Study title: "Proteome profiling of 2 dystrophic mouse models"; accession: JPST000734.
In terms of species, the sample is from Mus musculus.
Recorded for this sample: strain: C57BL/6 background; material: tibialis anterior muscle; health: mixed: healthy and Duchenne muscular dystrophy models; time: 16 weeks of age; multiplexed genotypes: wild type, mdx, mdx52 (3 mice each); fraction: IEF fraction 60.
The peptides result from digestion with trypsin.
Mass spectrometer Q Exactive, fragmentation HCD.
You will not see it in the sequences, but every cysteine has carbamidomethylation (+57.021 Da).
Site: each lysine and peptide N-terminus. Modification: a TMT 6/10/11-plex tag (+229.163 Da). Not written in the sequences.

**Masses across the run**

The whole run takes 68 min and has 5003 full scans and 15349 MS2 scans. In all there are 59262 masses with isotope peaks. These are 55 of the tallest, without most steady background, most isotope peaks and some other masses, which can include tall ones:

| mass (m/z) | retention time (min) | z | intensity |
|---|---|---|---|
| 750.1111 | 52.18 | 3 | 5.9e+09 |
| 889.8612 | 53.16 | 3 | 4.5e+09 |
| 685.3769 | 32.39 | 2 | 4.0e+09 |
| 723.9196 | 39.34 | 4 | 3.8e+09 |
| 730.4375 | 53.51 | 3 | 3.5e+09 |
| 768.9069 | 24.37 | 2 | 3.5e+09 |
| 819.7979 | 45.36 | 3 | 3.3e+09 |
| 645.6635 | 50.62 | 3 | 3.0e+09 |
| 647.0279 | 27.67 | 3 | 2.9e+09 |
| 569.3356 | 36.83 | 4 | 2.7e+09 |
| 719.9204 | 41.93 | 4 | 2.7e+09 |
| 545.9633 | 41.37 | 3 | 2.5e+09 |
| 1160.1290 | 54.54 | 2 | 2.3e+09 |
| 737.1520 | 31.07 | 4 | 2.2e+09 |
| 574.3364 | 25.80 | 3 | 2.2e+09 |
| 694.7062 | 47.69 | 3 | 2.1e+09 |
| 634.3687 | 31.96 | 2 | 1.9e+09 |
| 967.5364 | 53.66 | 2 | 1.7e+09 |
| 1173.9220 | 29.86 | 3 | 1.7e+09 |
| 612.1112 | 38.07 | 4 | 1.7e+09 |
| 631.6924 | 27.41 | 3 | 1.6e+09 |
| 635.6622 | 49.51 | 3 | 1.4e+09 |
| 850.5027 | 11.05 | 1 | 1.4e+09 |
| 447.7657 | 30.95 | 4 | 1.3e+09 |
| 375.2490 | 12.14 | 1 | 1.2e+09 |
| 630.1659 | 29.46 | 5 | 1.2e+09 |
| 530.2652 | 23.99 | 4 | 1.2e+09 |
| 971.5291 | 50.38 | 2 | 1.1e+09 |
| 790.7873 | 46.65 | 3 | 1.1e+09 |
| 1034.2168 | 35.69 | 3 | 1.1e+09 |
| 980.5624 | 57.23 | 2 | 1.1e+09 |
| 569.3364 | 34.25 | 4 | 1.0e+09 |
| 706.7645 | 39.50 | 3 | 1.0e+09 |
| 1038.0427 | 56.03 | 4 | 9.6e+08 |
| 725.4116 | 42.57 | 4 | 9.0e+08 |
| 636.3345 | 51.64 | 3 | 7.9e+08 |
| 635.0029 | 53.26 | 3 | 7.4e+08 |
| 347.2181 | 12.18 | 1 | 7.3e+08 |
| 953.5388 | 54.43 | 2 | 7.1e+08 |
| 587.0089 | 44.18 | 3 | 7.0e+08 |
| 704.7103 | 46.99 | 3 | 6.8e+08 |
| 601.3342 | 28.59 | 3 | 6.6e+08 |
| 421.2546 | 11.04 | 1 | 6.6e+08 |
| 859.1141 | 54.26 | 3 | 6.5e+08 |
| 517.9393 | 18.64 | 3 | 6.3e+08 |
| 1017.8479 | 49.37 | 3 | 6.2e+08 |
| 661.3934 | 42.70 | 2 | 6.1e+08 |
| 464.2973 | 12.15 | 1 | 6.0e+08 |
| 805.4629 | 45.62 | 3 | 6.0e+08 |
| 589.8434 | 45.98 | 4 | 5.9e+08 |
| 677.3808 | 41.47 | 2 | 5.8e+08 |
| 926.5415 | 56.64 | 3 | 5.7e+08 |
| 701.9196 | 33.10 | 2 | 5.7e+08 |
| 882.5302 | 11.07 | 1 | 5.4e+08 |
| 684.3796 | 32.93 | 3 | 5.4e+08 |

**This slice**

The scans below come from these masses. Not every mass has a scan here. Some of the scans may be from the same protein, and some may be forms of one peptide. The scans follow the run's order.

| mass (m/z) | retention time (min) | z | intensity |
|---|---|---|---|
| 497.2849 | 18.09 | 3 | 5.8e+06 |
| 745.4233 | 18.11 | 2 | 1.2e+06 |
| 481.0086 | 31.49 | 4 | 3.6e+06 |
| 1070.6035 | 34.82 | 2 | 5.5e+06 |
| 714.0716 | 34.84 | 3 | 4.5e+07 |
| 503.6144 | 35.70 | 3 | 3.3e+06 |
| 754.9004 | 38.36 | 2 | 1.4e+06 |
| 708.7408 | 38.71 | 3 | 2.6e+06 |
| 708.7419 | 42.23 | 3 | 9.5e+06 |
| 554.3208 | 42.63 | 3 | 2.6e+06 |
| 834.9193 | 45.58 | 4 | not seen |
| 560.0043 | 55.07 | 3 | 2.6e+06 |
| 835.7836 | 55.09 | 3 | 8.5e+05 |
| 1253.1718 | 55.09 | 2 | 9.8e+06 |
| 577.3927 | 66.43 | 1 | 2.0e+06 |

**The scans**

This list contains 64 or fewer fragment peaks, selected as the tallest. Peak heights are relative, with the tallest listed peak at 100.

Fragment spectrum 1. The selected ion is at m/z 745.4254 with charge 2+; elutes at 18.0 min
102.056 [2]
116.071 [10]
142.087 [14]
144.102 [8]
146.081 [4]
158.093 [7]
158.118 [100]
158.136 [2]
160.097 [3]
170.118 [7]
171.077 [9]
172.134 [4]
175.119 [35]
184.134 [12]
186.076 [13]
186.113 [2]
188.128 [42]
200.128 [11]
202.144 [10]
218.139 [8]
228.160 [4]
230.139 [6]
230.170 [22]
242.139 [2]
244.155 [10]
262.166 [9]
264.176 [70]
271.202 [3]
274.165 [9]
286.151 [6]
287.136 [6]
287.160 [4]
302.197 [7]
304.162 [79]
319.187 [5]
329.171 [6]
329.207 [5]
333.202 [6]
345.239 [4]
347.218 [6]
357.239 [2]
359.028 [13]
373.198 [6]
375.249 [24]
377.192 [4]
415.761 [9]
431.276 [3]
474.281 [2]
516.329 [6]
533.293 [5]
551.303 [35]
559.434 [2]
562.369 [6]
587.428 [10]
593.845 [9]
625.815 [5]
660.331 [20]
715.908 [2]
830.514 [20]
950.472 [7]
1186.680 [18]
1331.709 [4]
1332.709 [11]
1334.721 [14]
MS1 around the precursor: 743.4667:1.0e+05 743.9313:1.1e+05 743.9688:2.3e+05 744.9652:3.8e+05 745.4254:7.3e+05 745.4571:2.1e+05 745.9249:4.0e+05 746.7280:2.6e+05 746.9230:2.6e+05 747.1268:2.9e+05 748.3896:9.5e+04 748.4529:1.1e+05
Top hit: KQDLQDER (prob. 0.98)
Protein: Rho-associated protein kinase 2 (Rock2, P70336)
Peak assignments: 175.119 [y1]; 304.162 [y2]; 660.331 [y5]; 587.428 [b1]; 830.514 [b3]; 1186.680 [b6]; 593.845 [b6^2+]; 158.093 [y1-NH3]; 286.151 [y2-H2O]; 287.136 [y2-NH3]; 559.434 [a1]; 102.056 [Imm-E]; 230.170 [intact tag]

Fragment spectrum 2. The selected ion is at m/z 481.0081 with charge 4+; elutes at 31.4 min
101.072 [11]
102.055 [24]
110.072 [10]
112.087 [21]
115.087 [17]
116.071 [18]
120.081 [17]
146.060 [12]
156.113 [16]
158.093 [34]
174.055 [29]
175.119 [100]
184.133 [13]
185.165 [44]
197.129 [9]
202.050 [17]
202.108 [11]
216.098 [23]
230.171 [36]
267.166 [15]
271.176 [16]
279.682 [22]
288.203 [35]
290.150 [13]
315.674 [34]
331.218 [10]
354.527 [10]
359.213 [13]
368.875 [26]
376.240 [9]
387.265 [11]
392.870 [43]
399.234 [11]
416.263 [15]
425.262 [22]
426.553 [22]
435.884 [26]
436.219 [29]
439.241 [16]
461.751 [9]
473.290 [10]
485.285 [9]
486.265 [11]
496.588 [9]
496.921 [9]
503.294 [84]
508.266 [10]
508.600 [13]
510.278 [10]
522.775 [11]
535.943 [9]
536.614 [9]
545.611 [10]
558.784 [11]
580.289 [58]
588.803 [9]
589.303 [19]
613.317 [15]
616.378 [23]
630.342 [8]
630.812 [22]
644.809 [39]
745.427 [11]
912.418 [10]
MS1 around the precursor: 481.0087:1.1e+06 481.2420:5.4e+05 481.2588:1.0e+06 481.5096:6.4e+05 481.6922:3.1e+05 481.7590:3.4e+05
Top hit: ERDQFRDEISQLR (prob. 0.99)
Protein: Friend virus susceptibility protein 1 (Fv1, P70213)
Peak assignments: 175.119 [y1]; 288.203 [y2]; 416.263 [y3]; 503.294 [y4]; 616.378 [y5]; 745.427 [y6]; 359.213 [b1]; 630.342 [b3]; 315.674 [b3^2+]; 354.527 [b6^3+]; 588.803 [b7^2+]; 392.870 [b7^3+]; 435.884 [b8^3+]; 158.093 [y1-NH3]; 271.176 [y2-NH3]; 399.234 [y3-NH3]; 485.285 [y4-H2O]; 486.265 [y4-NH3]; 613.317 [b3-NH3]; 522.775 [b6-NH3^2+]; 580.289 [b7-NH3^2+]; 644.809 [b8-NH3^2+]; 331.218 [a1]; 216.098 [internal SQ]; 101.072 [Imm-Q]; 102.055 [Imm-E]; 112.087 [Imm-R-NH3]; 120.081 [Imm-F]; 230.171 [intact tag]; 436.219 [b8^3+ M+1]

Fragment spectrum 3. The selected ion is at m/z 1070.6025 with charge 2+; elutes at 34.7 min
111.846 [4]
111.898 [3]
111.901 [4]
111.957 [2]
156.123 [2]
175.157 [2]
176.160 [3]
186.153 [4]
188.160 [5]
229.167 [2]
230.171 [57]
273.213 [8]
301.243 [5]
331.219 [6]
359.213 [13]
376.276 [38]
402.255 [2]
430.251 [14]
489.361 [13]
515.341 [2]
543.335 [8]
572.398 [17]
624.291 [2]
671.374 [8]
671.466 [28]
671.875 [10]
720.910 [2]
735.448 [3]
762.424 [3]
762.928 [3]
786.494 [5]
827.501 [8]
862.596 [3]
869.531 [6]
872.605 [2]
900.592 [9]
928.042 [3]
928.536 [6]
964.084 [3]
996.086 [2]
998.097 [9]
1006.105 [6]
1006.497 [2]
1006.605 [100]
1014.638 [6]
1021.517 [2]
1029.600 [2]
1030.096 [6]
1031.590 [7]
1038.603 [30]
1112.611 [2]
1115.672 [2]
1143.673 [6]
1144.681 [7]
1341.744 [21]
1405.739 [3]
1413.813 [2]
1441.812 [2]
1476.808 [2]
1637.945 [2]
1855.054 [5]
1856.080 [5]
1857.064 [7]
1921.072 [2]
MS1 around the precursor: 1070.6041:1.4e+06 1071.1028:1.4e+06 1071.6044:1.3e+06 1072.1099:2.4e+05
Top hit: EALKNEM(ox)DVM(ox)IK (prob. 0.99)
Protein: Inositol monophosphatase 1 (Impa1, O55023)
Peak assignments: 376.276 [y1]; 489.361 [y2]; 359.213 [b1]; 430.251 [b2]; 543.335 [b3]; 900.592 [b4]; 1014.638 [b5]; 1143.673 [b6]; 1405.739 [b8]; 572.398 [y3-CH4SO]; 671.466 [y4-CH4SO]; 786.494 [y5-CH4SO]; 1341.744 [b8-CH4SO]; 331.219 [a1]; 402.255 [a2]; 515.341 [a3]; 1038.603 [precursor-CH4SO^2+]; 230.171 [intact tag]; 1144.681 [b6 M+1]

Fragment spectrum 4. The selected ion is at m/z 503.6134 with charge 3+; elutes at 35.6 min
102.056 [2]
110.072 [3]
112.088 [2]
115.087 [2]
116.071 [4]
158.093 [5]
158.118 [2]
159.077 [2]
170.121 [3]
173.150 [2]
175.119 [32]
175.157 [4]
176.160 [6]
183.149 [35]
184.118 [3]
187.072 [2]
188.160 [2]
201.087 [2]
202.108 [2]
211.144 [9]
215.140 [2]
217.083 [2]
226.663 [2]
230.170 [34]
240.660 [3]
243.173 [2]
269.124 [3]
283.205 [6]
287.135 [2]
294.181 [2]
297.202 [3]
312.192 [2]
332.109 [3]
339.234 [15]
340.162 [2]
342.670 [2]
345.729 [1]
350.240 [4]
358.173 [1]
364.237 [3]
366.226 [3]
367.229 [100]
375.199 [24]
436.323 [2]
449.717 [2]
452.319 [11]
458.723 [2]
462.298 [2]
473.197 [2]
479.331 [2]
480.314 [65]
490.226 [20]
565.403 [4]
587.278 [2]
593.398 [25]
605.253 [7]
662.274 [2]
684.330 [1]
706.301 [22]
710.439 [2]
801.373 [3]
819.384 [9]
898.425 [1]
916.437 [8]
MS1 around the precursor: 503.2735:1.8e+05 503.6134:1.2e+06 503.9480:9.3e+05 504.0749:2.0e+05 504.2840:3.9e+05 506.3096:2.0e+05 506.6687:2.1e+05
Top hit: HILPLTDDAER (prob. 0.99)
Protein: Integrin beta-6 (Itgb6, Q9Z0T9)
Peak assignments: 175.119 [y1]; 375.199 [y3]; 490.226 [y4]; 605.253 [y5]; 706.301 [y6]; 819.384 [y7]; 916.437 [y8]; 458.723 [y8^2+]; 367.229 [b1]; 184.118 [b1^2+]; 480.314 [b2]; 240.660 [b2^2+]; 593.398 [b3]; 297.202 [b3^2+]; 345.729 [b4^2+]; 158.093 [y1-NH3]; 287.135 [y2-NH3]; 358.173 [y3-NH3]; 473.197 [y4-NH3]; 801.373 [y7-H2O]; 898.425 [y8-H2O]; 449.717 [y8-H2O^2+]; 339.234 [a1]; 452.319 [a2]; 565.403 [a3]; 159.077 [internal DA-CO]; 183.149 [internal LP-CO]; 187.072 [internal DA]; 201.087 [internal AE]; 211.144 [internal LP]; 215.140 [internal LT]; 217.083 [internal TD]; 294.181 [internal PLT-H2O]; 312.192 [internal PLT]; 332.109 [internal TDD]; 102.056 [Imm-E]; 110.072 [Imm-H]; 112.088 [Imm-R-NH3]; 230.170 [intact tag]

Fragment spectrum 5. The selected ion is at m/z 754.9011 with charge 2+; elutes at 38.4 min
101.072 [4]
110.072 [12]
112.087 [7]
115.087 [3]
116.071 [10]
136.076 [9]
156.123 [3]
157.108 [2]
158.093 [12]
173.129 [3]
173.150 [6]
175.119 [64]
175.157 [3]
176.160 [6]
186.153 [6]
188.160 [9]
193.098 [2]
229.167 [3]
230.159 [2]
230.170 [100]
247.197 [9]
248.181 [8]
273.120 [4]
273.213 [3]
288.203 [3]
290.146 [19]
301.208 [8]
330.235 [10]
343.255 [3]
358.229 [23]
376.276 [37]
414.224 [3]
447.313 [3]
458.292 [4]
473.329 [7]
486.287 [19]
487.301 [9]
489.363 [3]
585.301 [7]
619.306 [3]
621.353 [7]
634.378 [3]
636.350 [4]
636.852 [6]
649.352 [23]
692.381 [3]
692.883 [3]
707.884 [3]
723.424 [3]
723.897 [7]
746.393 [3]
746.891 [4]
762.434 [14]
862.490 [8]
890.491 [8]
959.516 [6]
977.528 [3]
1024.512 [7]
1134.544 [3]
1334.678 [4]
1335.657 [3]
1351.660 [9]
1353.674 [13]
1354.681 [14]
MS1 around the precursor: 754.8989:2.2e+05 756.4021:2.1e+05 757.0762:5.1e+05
Top hit: QQYLQSIEDR (prob. 0.99)
Protein: Succinate dehydrogenase [ubiquinone] iron-sulfur subunit, mitochondrial (Sdhb, Q9CQA3)
Peak assignments: 175.119 [y1]; 290.146 [y2]; 619.306 [y5]; 358.229 [b1]; 486.287 [b2]; 649.352 [b3]; 762.434 [b4]; 890.491 [b5]; 977.528 [b6]; 1334.678 [b9]; 157.108 [y1-H2O]; 158.093 [y1-NH3]; 273.120 [y2-NH3]; 1134.544 [y9-NH3]; 959.516 [b6-H2O]; 330.235 [a1]; 458.292 [a2]; 621.353 [a3]; 746.393 [precursor-NH3^2+]; 101.072 [Imm-Q]; 112.087 [Imm-R-NH3]; 136.076 [Imm-Y]; 230.170 [intact tag]; 746.891 [precursor-NH3^2+ M+1]

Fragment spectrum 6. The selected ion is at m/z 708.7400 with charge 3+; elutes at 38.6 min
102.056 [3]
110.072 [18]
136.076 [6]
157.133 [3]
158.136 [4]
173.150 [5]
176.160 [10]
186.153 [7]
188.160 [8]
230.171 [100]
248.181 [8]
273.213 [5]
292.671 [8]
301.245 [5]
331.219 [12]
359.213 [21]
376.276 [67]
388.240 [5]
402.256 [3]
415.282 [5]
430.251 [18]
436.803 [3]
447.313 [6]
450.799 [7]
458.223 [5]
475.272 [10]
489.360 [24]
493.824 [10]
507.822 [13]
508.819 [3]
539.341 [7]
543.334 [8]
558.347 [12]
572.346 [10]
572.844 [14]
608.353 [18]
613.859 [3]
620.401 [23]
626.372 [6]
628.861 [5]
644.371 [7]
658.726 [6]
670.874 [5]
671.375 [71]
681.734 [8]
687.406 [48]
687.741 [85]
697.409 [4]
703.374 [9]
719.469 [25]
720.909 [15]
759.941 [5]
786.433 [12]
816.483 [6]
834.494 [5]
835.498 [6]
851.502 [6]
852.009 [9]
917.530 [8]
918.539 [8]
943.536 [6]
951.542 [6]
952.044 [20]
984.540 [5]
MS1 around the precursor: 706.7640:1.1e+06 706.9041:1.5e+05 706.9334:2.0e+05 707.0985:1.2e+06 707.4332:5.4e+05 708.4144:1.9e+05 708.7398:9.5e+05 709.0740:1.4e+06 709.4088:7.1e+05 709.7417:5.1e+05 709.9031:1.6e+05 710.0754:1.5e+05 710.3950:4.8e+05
Against scan 3, this peptide measures about 15.99 Da lighter. The peaks in common include that scan's b1, b2, b3, y1 and y2.
Top hit: EALKNEM(ox)DVMIK (prob. 0.99)
Protein: Inositol monophosphatase 1 (Impa1, O55023)
Peak assignments: 376.276 [y1]; 489.360 [y2]; 620.401 [y3]; 719.469 [y4]; 834.494 [y5]; 359.213 [b1]; 430.251 [b2]; 543.334 [b3]; 450.799 [b4^2+]; 507.822 [b5^2+]; 572.346 [b6^2+]; 703.374 [b8^2+]; 816.483 [y5-H2O]; 917.530 [y6-CH4SO]; 331.219 [a1]; 402.256 [a2]; 687.406 [precursor-CH4SO^3+]; 102.056 [Imm-E]; 230.171 [intact tag]; 687.741 [precursor-CH4SO^3+ M+1]; 918.539 [y6-CH4SO M+1]

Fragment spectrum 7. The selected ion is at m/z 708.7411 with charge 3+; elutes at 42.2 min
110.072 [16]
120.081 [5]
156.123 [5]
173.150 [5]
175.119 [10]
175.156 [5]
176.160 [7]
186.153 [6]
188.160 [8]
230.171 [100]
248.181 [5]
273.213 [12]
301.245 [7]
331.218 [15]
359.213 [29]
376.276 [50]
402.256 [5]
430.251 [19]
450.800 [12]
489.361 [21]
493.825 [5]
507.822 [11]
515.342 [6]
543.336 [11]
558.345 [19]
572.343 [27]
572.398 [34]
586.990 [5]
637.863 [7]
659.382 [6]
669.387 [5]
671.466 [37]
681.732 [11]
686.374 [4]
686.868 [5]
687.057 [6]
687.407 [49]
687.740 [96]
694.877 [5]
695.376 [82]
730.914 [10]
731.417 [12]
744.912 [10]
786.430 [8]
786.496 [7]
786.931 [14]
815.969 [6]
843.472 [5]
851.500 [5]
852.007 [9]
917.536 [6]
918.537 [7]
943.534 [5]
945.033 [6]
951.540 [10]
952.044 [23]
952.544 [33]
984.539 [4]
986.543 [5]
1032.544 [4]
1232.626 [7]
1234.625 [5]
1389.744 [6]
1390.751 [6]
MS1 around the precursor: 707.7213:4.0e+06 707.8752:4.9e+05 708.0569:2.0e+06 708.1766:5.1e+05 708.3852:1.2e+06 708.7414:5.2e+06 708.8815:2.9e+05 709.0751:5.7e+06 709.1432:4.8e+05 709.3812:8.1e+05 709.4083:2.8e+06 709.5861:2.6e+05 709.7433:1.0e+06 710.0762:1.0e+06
Same precursor as scan 6, but 4 min later. A modification may sit on another residue here, which would move the fragments between the two sites. Recurring here: that scan's b1, b2, b3, b4^2+, b5^2+, b6^2+, y1 and y2.
Top hit: EALKNEMDVM(ox)IK (prob. 0.99)
Protein: Inositol monophosphatase 1 (Impa1, O55023)
Peak assignments: 376.276 [y1]; 489.361 [y2]; 359.213 [b1]; 430.251 [b2]; 543.336 [b3]; 450.800 [b4^2+]; 507.822 [b5^2+]; 572.343 [b6^2+]; 637.863 [b7^2+]; 1389.744 [b8]; 695.376 [b8^2+]; 744.912 [b9^2+]; 572.398 [y3-CH4SO]; 671.466 [y4-CH4SO]; 786.496 [y5-CH4SO]; 917.536 [y6-CH4SO]; 686.374 [b8-H2O^2+]; 686.868 [b8-NH3^2+]; 331.218 [a1]; 402.256 [a2]; 515.342 [a3]; 687.407 [precursor-CH4SO^3+]; 230.171 [intact tag]; 687.740 [precursor-CH4SO^3+ M+1]; 918.537 [y6-CH4SO M+1]; 1390.751 [b8 M+1]

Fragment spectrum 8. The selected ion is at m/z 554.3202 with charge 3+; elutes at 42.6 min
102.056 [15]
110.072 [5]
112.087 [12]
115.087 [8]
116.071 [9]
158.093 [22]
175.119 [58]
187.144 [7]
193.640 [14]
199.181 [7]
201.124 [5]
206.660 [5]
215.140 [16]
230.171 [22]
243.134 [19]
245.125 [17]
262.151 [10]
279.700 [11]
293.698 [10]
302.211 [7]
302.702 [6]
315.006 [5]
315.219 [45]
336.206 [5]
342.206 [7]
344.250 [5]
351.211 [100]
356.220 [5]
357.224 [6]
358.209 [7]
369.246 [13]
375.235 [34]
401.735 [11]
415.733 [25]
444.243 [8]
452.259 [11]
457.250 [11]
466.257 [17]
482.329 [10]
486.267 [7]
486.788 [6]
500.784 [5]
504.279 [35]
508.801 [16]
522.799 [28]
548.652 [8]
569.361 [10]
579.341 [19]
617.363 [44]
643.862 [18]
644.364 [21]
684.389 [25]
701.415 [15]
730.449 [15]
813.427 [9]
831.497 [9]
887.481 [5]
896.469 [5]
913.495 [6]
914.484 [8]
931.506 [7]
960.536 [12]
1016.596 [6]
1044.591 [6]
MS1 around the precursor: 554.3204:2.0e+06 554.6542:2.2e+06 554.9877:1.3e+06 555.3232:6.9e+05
Top hit: RLSDETLLEISR (prob. 0.99)
Protein: Hexokinase-2 (Hk2, O08528)
Peak assignments: 175.119 [y1]; 262.151 [y2]; 375.235 [y3]; 504.279 [y4]; 617.363 [y5]; 730.449 [y6]; 831.497 [y7]; 960.536 [y8]; 193.640 [b1^2+]; 293.698 [b3^2+]; 701.415 [b4]; 351.211 [b4^2+]; 415.733 [b5^2+]; 931.506 [b6]; 466.257 [b6^2+]; 1044.591 [b7]; 522.799 [b7^2+]; 579.341 [b8^2+]; 643.862 [b9^2+]; 158.093 [y1-NH3]; 245.125 [y2-NH3]; 357.224 [y3-H2O]; 358.209 [y3-NH3]; 486.267 [y4-H2O]; 482.329 [b2-NH3]; 569.361 [b3-NH3]; 684.389 [b4-NH3]; 342.206 [b4-H2O^2+]; 813.427 [b5-NH3]; 913.495 [b6-H2O]; 914.484 [b6-NH3]; 457.250 [b6-H2O^2+]; 1016.596 [a7]; 187.144 [internal TL-CO]; 201.124 [internal LS]; 215.140 [internal TL]; 243.134 [internal LE]; 356.220 [internal LLE]; 102.056 [Imm-E]; 112.087 [Imm-R-NH3]; 230.171 [intact tag]; 644.364 [b9^2+ M+1]

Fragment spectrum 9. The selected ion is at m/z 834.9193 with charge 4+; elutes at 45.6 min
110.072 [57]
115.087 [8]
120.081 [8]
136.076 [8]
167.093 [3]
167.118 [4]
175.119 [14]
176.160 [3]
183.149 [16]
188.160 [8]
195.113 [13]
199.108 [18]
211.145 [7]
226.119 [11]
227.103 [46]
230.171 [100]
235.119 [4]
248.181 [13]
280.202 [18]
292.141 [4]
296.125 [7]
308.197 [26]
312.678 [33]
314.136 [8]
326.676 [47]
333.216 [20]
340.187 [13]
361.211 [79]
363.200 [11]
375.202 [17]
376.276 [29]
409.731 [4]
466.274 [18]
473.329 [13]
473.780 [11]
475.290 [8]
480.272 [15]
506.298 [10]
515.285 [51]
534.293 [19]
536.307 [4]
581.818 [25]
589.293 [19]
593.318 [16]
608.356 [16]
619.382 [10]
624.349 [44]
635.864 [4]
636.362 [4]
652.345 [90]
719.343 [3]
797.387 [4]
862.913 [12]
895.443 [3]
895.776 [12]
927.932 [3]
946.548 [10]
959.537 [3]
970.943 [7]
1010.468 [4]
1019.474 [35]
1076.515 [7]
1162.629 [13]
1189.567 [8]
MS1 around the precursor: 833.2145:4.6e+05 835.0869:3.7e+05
Top hit: MPGHPPLPEIPSEMGVCDSEKPESTR picked at isotope +1 (prob. 0.99)
Protein: Golgi-specific brefeldin A-resistance guanine nucleotide exchange factor 1 (Gbf1, Q6DFZ1)
Peak assignments: 175.119 [y1]; 363.200 [y3]; 589.293 [y5]; 946.548 [y6]; 473.780 [y6^2+]; 1162.629 [y8]; 581.818 [y8^2+]; 719.343 [y10^2+]; 797.387 [y12^2+]; 862.913 [y13^2+]; 970.943 [y15^2+]; 1019.474 [y16^2+]; 895.443 [y22^3+]; 361.211 [b1]; 515.285 [b3]; 652.345 [b4]; 326.676 [b4^2+]; 375.202 [b5^2+]; 959.537 [b7]; 480.272 [b7^2+]; 593.318 [b9^2+]; 1010.468 [y16-H2O^2+]; 333.216 [a1]; 624.349 [a4]; 167.118 [internal PP-CO]; 183.149 [internal PL-CO]; 195.113 [internal PP]; 199.108 [internal PE-CO]; 211.145 [internal PL]; 227.103 [internal PE]; 235.119 [internal HP]; 292.141 [internal PGH]; 296.125 [internal PSE-H2O]; 308.197 [internal PPL]; 314.136 [internal PSE]; 340.187 [internal LPE]; 534.293 [internal PPLPE]; 110.072 [Imm-H]; 230.171 [intact tag]; 895.776 [y22^3+ M+1]

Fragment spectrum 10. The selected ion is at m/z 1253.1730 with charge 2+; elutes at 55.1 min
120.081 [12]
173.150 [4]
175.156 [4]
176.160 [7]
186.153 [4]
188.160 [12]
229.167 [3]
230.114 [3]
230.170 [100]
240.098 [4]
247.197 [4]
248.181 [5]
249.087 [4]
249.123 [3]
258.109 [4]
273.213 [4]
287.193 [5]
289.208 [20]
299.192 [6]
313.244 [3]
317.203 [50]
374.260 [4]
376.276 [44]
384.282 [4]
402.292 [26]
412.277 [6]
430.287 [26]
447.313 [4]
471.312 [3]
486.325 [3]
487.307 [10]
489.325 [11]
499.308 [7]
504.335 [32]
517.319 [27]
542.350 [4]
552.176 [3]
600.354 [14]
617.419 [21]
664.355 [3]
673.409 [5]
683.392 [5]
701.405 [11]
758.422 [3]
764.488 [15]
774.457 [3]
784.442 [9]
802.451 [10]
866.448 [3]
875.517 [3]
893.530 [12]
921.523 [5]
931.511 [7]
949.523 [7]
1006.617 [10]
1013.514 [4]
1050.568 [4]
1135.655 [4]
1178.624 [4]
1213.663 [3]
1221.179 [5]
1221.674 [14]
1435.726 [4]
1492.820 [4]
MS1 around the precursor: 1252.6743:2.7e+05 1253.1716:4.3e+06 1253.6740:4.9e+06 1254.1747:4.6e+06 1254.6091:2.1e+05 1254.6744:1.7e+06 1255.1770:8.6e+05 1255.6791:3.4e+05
Top hit: SISM(ox)TTFTQQEIEFLQK (prob. 0.99)
Protein: Arf-GAP domain and FG repeat-containing protein 1 (Agfg1, Q8K2K6)
Peak assignments: 376.276 [y1]; 504.335 [y2]; 617.419 [y3]; 764.488 [y4]; 893.530 [y5]; 1006.617 [y6]; 1135.655 [y7]; 1492.820 [y10]; 317.203 [b1]; 430.287 [b2]; 517.319 [b3]; 664.355 [b4]; 866.448 [b6]; 1013.514 [b7]; 486.325 [y2-H2O]; 487.307 [y2-NH3]; 875.517 [y5-H2O]; 412.277 [b2-H2O]; 499.308 [b3-H2O]; 600.354 [b4-CH4SO]; 701.405 [b5-CH4SO]; 802.451 [b6-CH4SO]; 949.523 [b7-CH4SO]; 1050.568 [b8-CH4SO]; 1178.624 [b9-CH4SO]; 1435.726 [b11-CH4SO]; 289.208 [a1]; 402.292 [a2]; 489.325 [a3]; 1221.179 [precursor-CH4SO^2+]; 230.114 [internal TQ]; 240.098 [internal QE-H2O]; 249.123 [internal TF]; 258.109 [internal QE]; 120.081 [Imm-F]; 230.170 [intact tag]

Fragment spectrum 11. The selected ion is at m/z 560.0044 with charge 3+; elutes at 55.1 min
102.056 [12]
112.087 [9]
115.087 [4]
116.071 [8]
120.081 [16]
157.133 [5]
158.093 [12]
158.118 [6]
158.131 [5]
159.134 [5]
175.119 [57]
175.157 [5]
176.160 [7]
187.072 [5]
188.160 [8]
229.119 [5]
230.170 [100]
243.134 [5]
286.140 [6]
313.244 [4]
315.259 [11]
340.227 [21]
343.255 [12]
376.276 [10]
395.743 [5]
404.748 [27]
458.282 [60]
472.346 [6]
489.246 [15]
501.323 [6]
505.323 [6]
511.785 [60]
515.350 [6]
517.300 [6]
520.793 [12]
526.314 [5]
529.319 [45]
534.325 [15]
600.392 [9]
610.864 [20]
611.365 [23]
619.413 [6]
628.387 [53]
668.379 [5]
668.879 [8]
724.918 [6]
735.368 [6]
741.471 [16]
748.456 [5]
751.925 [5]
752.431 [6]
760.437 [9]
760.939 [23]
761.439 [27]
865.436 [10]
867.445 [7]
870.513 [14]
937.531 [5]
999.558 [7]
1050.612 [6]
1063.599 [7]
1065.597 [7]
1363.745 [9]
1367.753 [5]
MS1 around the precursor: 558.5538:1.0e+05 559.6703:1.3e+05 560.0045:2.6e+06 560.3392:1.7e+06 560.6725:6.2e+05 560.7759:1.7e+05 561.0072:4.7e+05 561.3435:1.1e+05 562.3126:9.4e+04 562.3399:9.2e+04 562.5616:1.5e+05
Top hit: LDAVLEEFKR (prob. 0.99)
Protein: Metal transporter CNNM3 (Cnnm3, Q32NY4)
Peak assignments: 175.119 [y1]; 340.227 [y3^2+]; 404.748 [y4^2+]; 937.531 [y5]; 1050.612 [y6]; 610.864 [y8^2+]; 668.379 [y9^2+]; 343.255 [b1]; 458.282 [b2]; 529.319 [b3]; 628.387 [b4]; 741.471 [b5]; 870.513 [b6]; 999.558 [b7]; 158.093 [y1-NH3]; 515.350 [y2-NH3]; 395.743 [y4-H2O^2+]; 517.300 [y6-NH3^2+]; 315.259 [a1]; 501.323 [a3]; 600.392 [a4]; 187.072 [internal DA]; 243.134 [internal LE]; 286.140 [internal DAV]; 102.056 [Imm-E]; 112.087 [Imm-R-NH3]; 120.081 [Imm-F]; 230.170 [intact tag]; 611.365 [y8^2+ M+1]; 668.879 [y9^2+ M+1]

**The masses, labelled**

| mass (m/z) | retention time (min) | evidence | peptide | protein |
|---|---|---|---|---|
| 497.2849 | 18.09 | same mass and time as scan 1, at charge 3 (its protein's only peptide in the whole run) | KQDLQDER | Rock2 (rests on one peptide) |
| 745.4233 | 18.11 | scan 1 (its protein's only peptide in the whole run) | KQDLQDER | Rock2 (rests on one peptide) |
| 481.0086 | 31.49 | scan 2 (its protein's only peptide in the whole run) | ERDQFRDEISQLR | Fv1 (rests on one peptide) |
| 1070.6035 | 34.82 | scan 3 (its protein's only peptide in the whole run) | EALKNEM(ox)DVM(ox)IK | Impa1 (rests on one peptide) |
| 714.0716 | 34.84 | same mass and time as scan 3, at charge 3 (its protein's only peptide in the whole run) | EALKNEM(ox)DVM(ox)IK | Impa1 (rests on one peptide) |
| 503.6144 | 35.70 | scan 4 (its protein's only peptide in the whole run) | HILPLTDDAER | Itgb6 (rests on one peptide) |
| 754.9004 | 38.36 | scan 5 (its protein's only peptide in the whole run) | QQYLQSIEDR | Sdhb (rests on one peptide) |
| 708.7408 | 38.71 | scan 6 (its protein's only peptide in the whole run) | EALKNEM(ox)DVMIK | Impa1 (rests on one peptide) |
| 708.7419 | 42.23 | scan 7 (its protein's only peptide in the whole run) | EALKNEMDVM(ox)IK | Impa1 (rests on one peptide) |
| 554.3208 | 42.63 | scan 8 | RLSDETLLEISR | Hk2 |
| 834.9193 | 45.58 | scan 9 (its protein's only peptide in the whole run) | MPGHPPLPEIPSEMGVCDSEKPESTR picked at isotope +1 | Gbf1 (rests on one peptide) |
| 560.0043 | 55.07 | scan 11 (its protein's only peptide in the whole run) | LDAVLEEFKR | Cnnm3 (rests on one peptide) |
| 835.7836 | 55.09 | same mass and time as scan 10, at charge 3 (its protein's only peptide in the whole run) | SISM(ox)TTFTQQEIEFLQK | Agfg1 (rests on one peptide) |
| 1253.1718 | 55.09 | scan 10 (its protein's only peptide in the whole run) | SISM(ox)TTFTQQEIEFLQK | Agfg1 (rests on one peptide) |
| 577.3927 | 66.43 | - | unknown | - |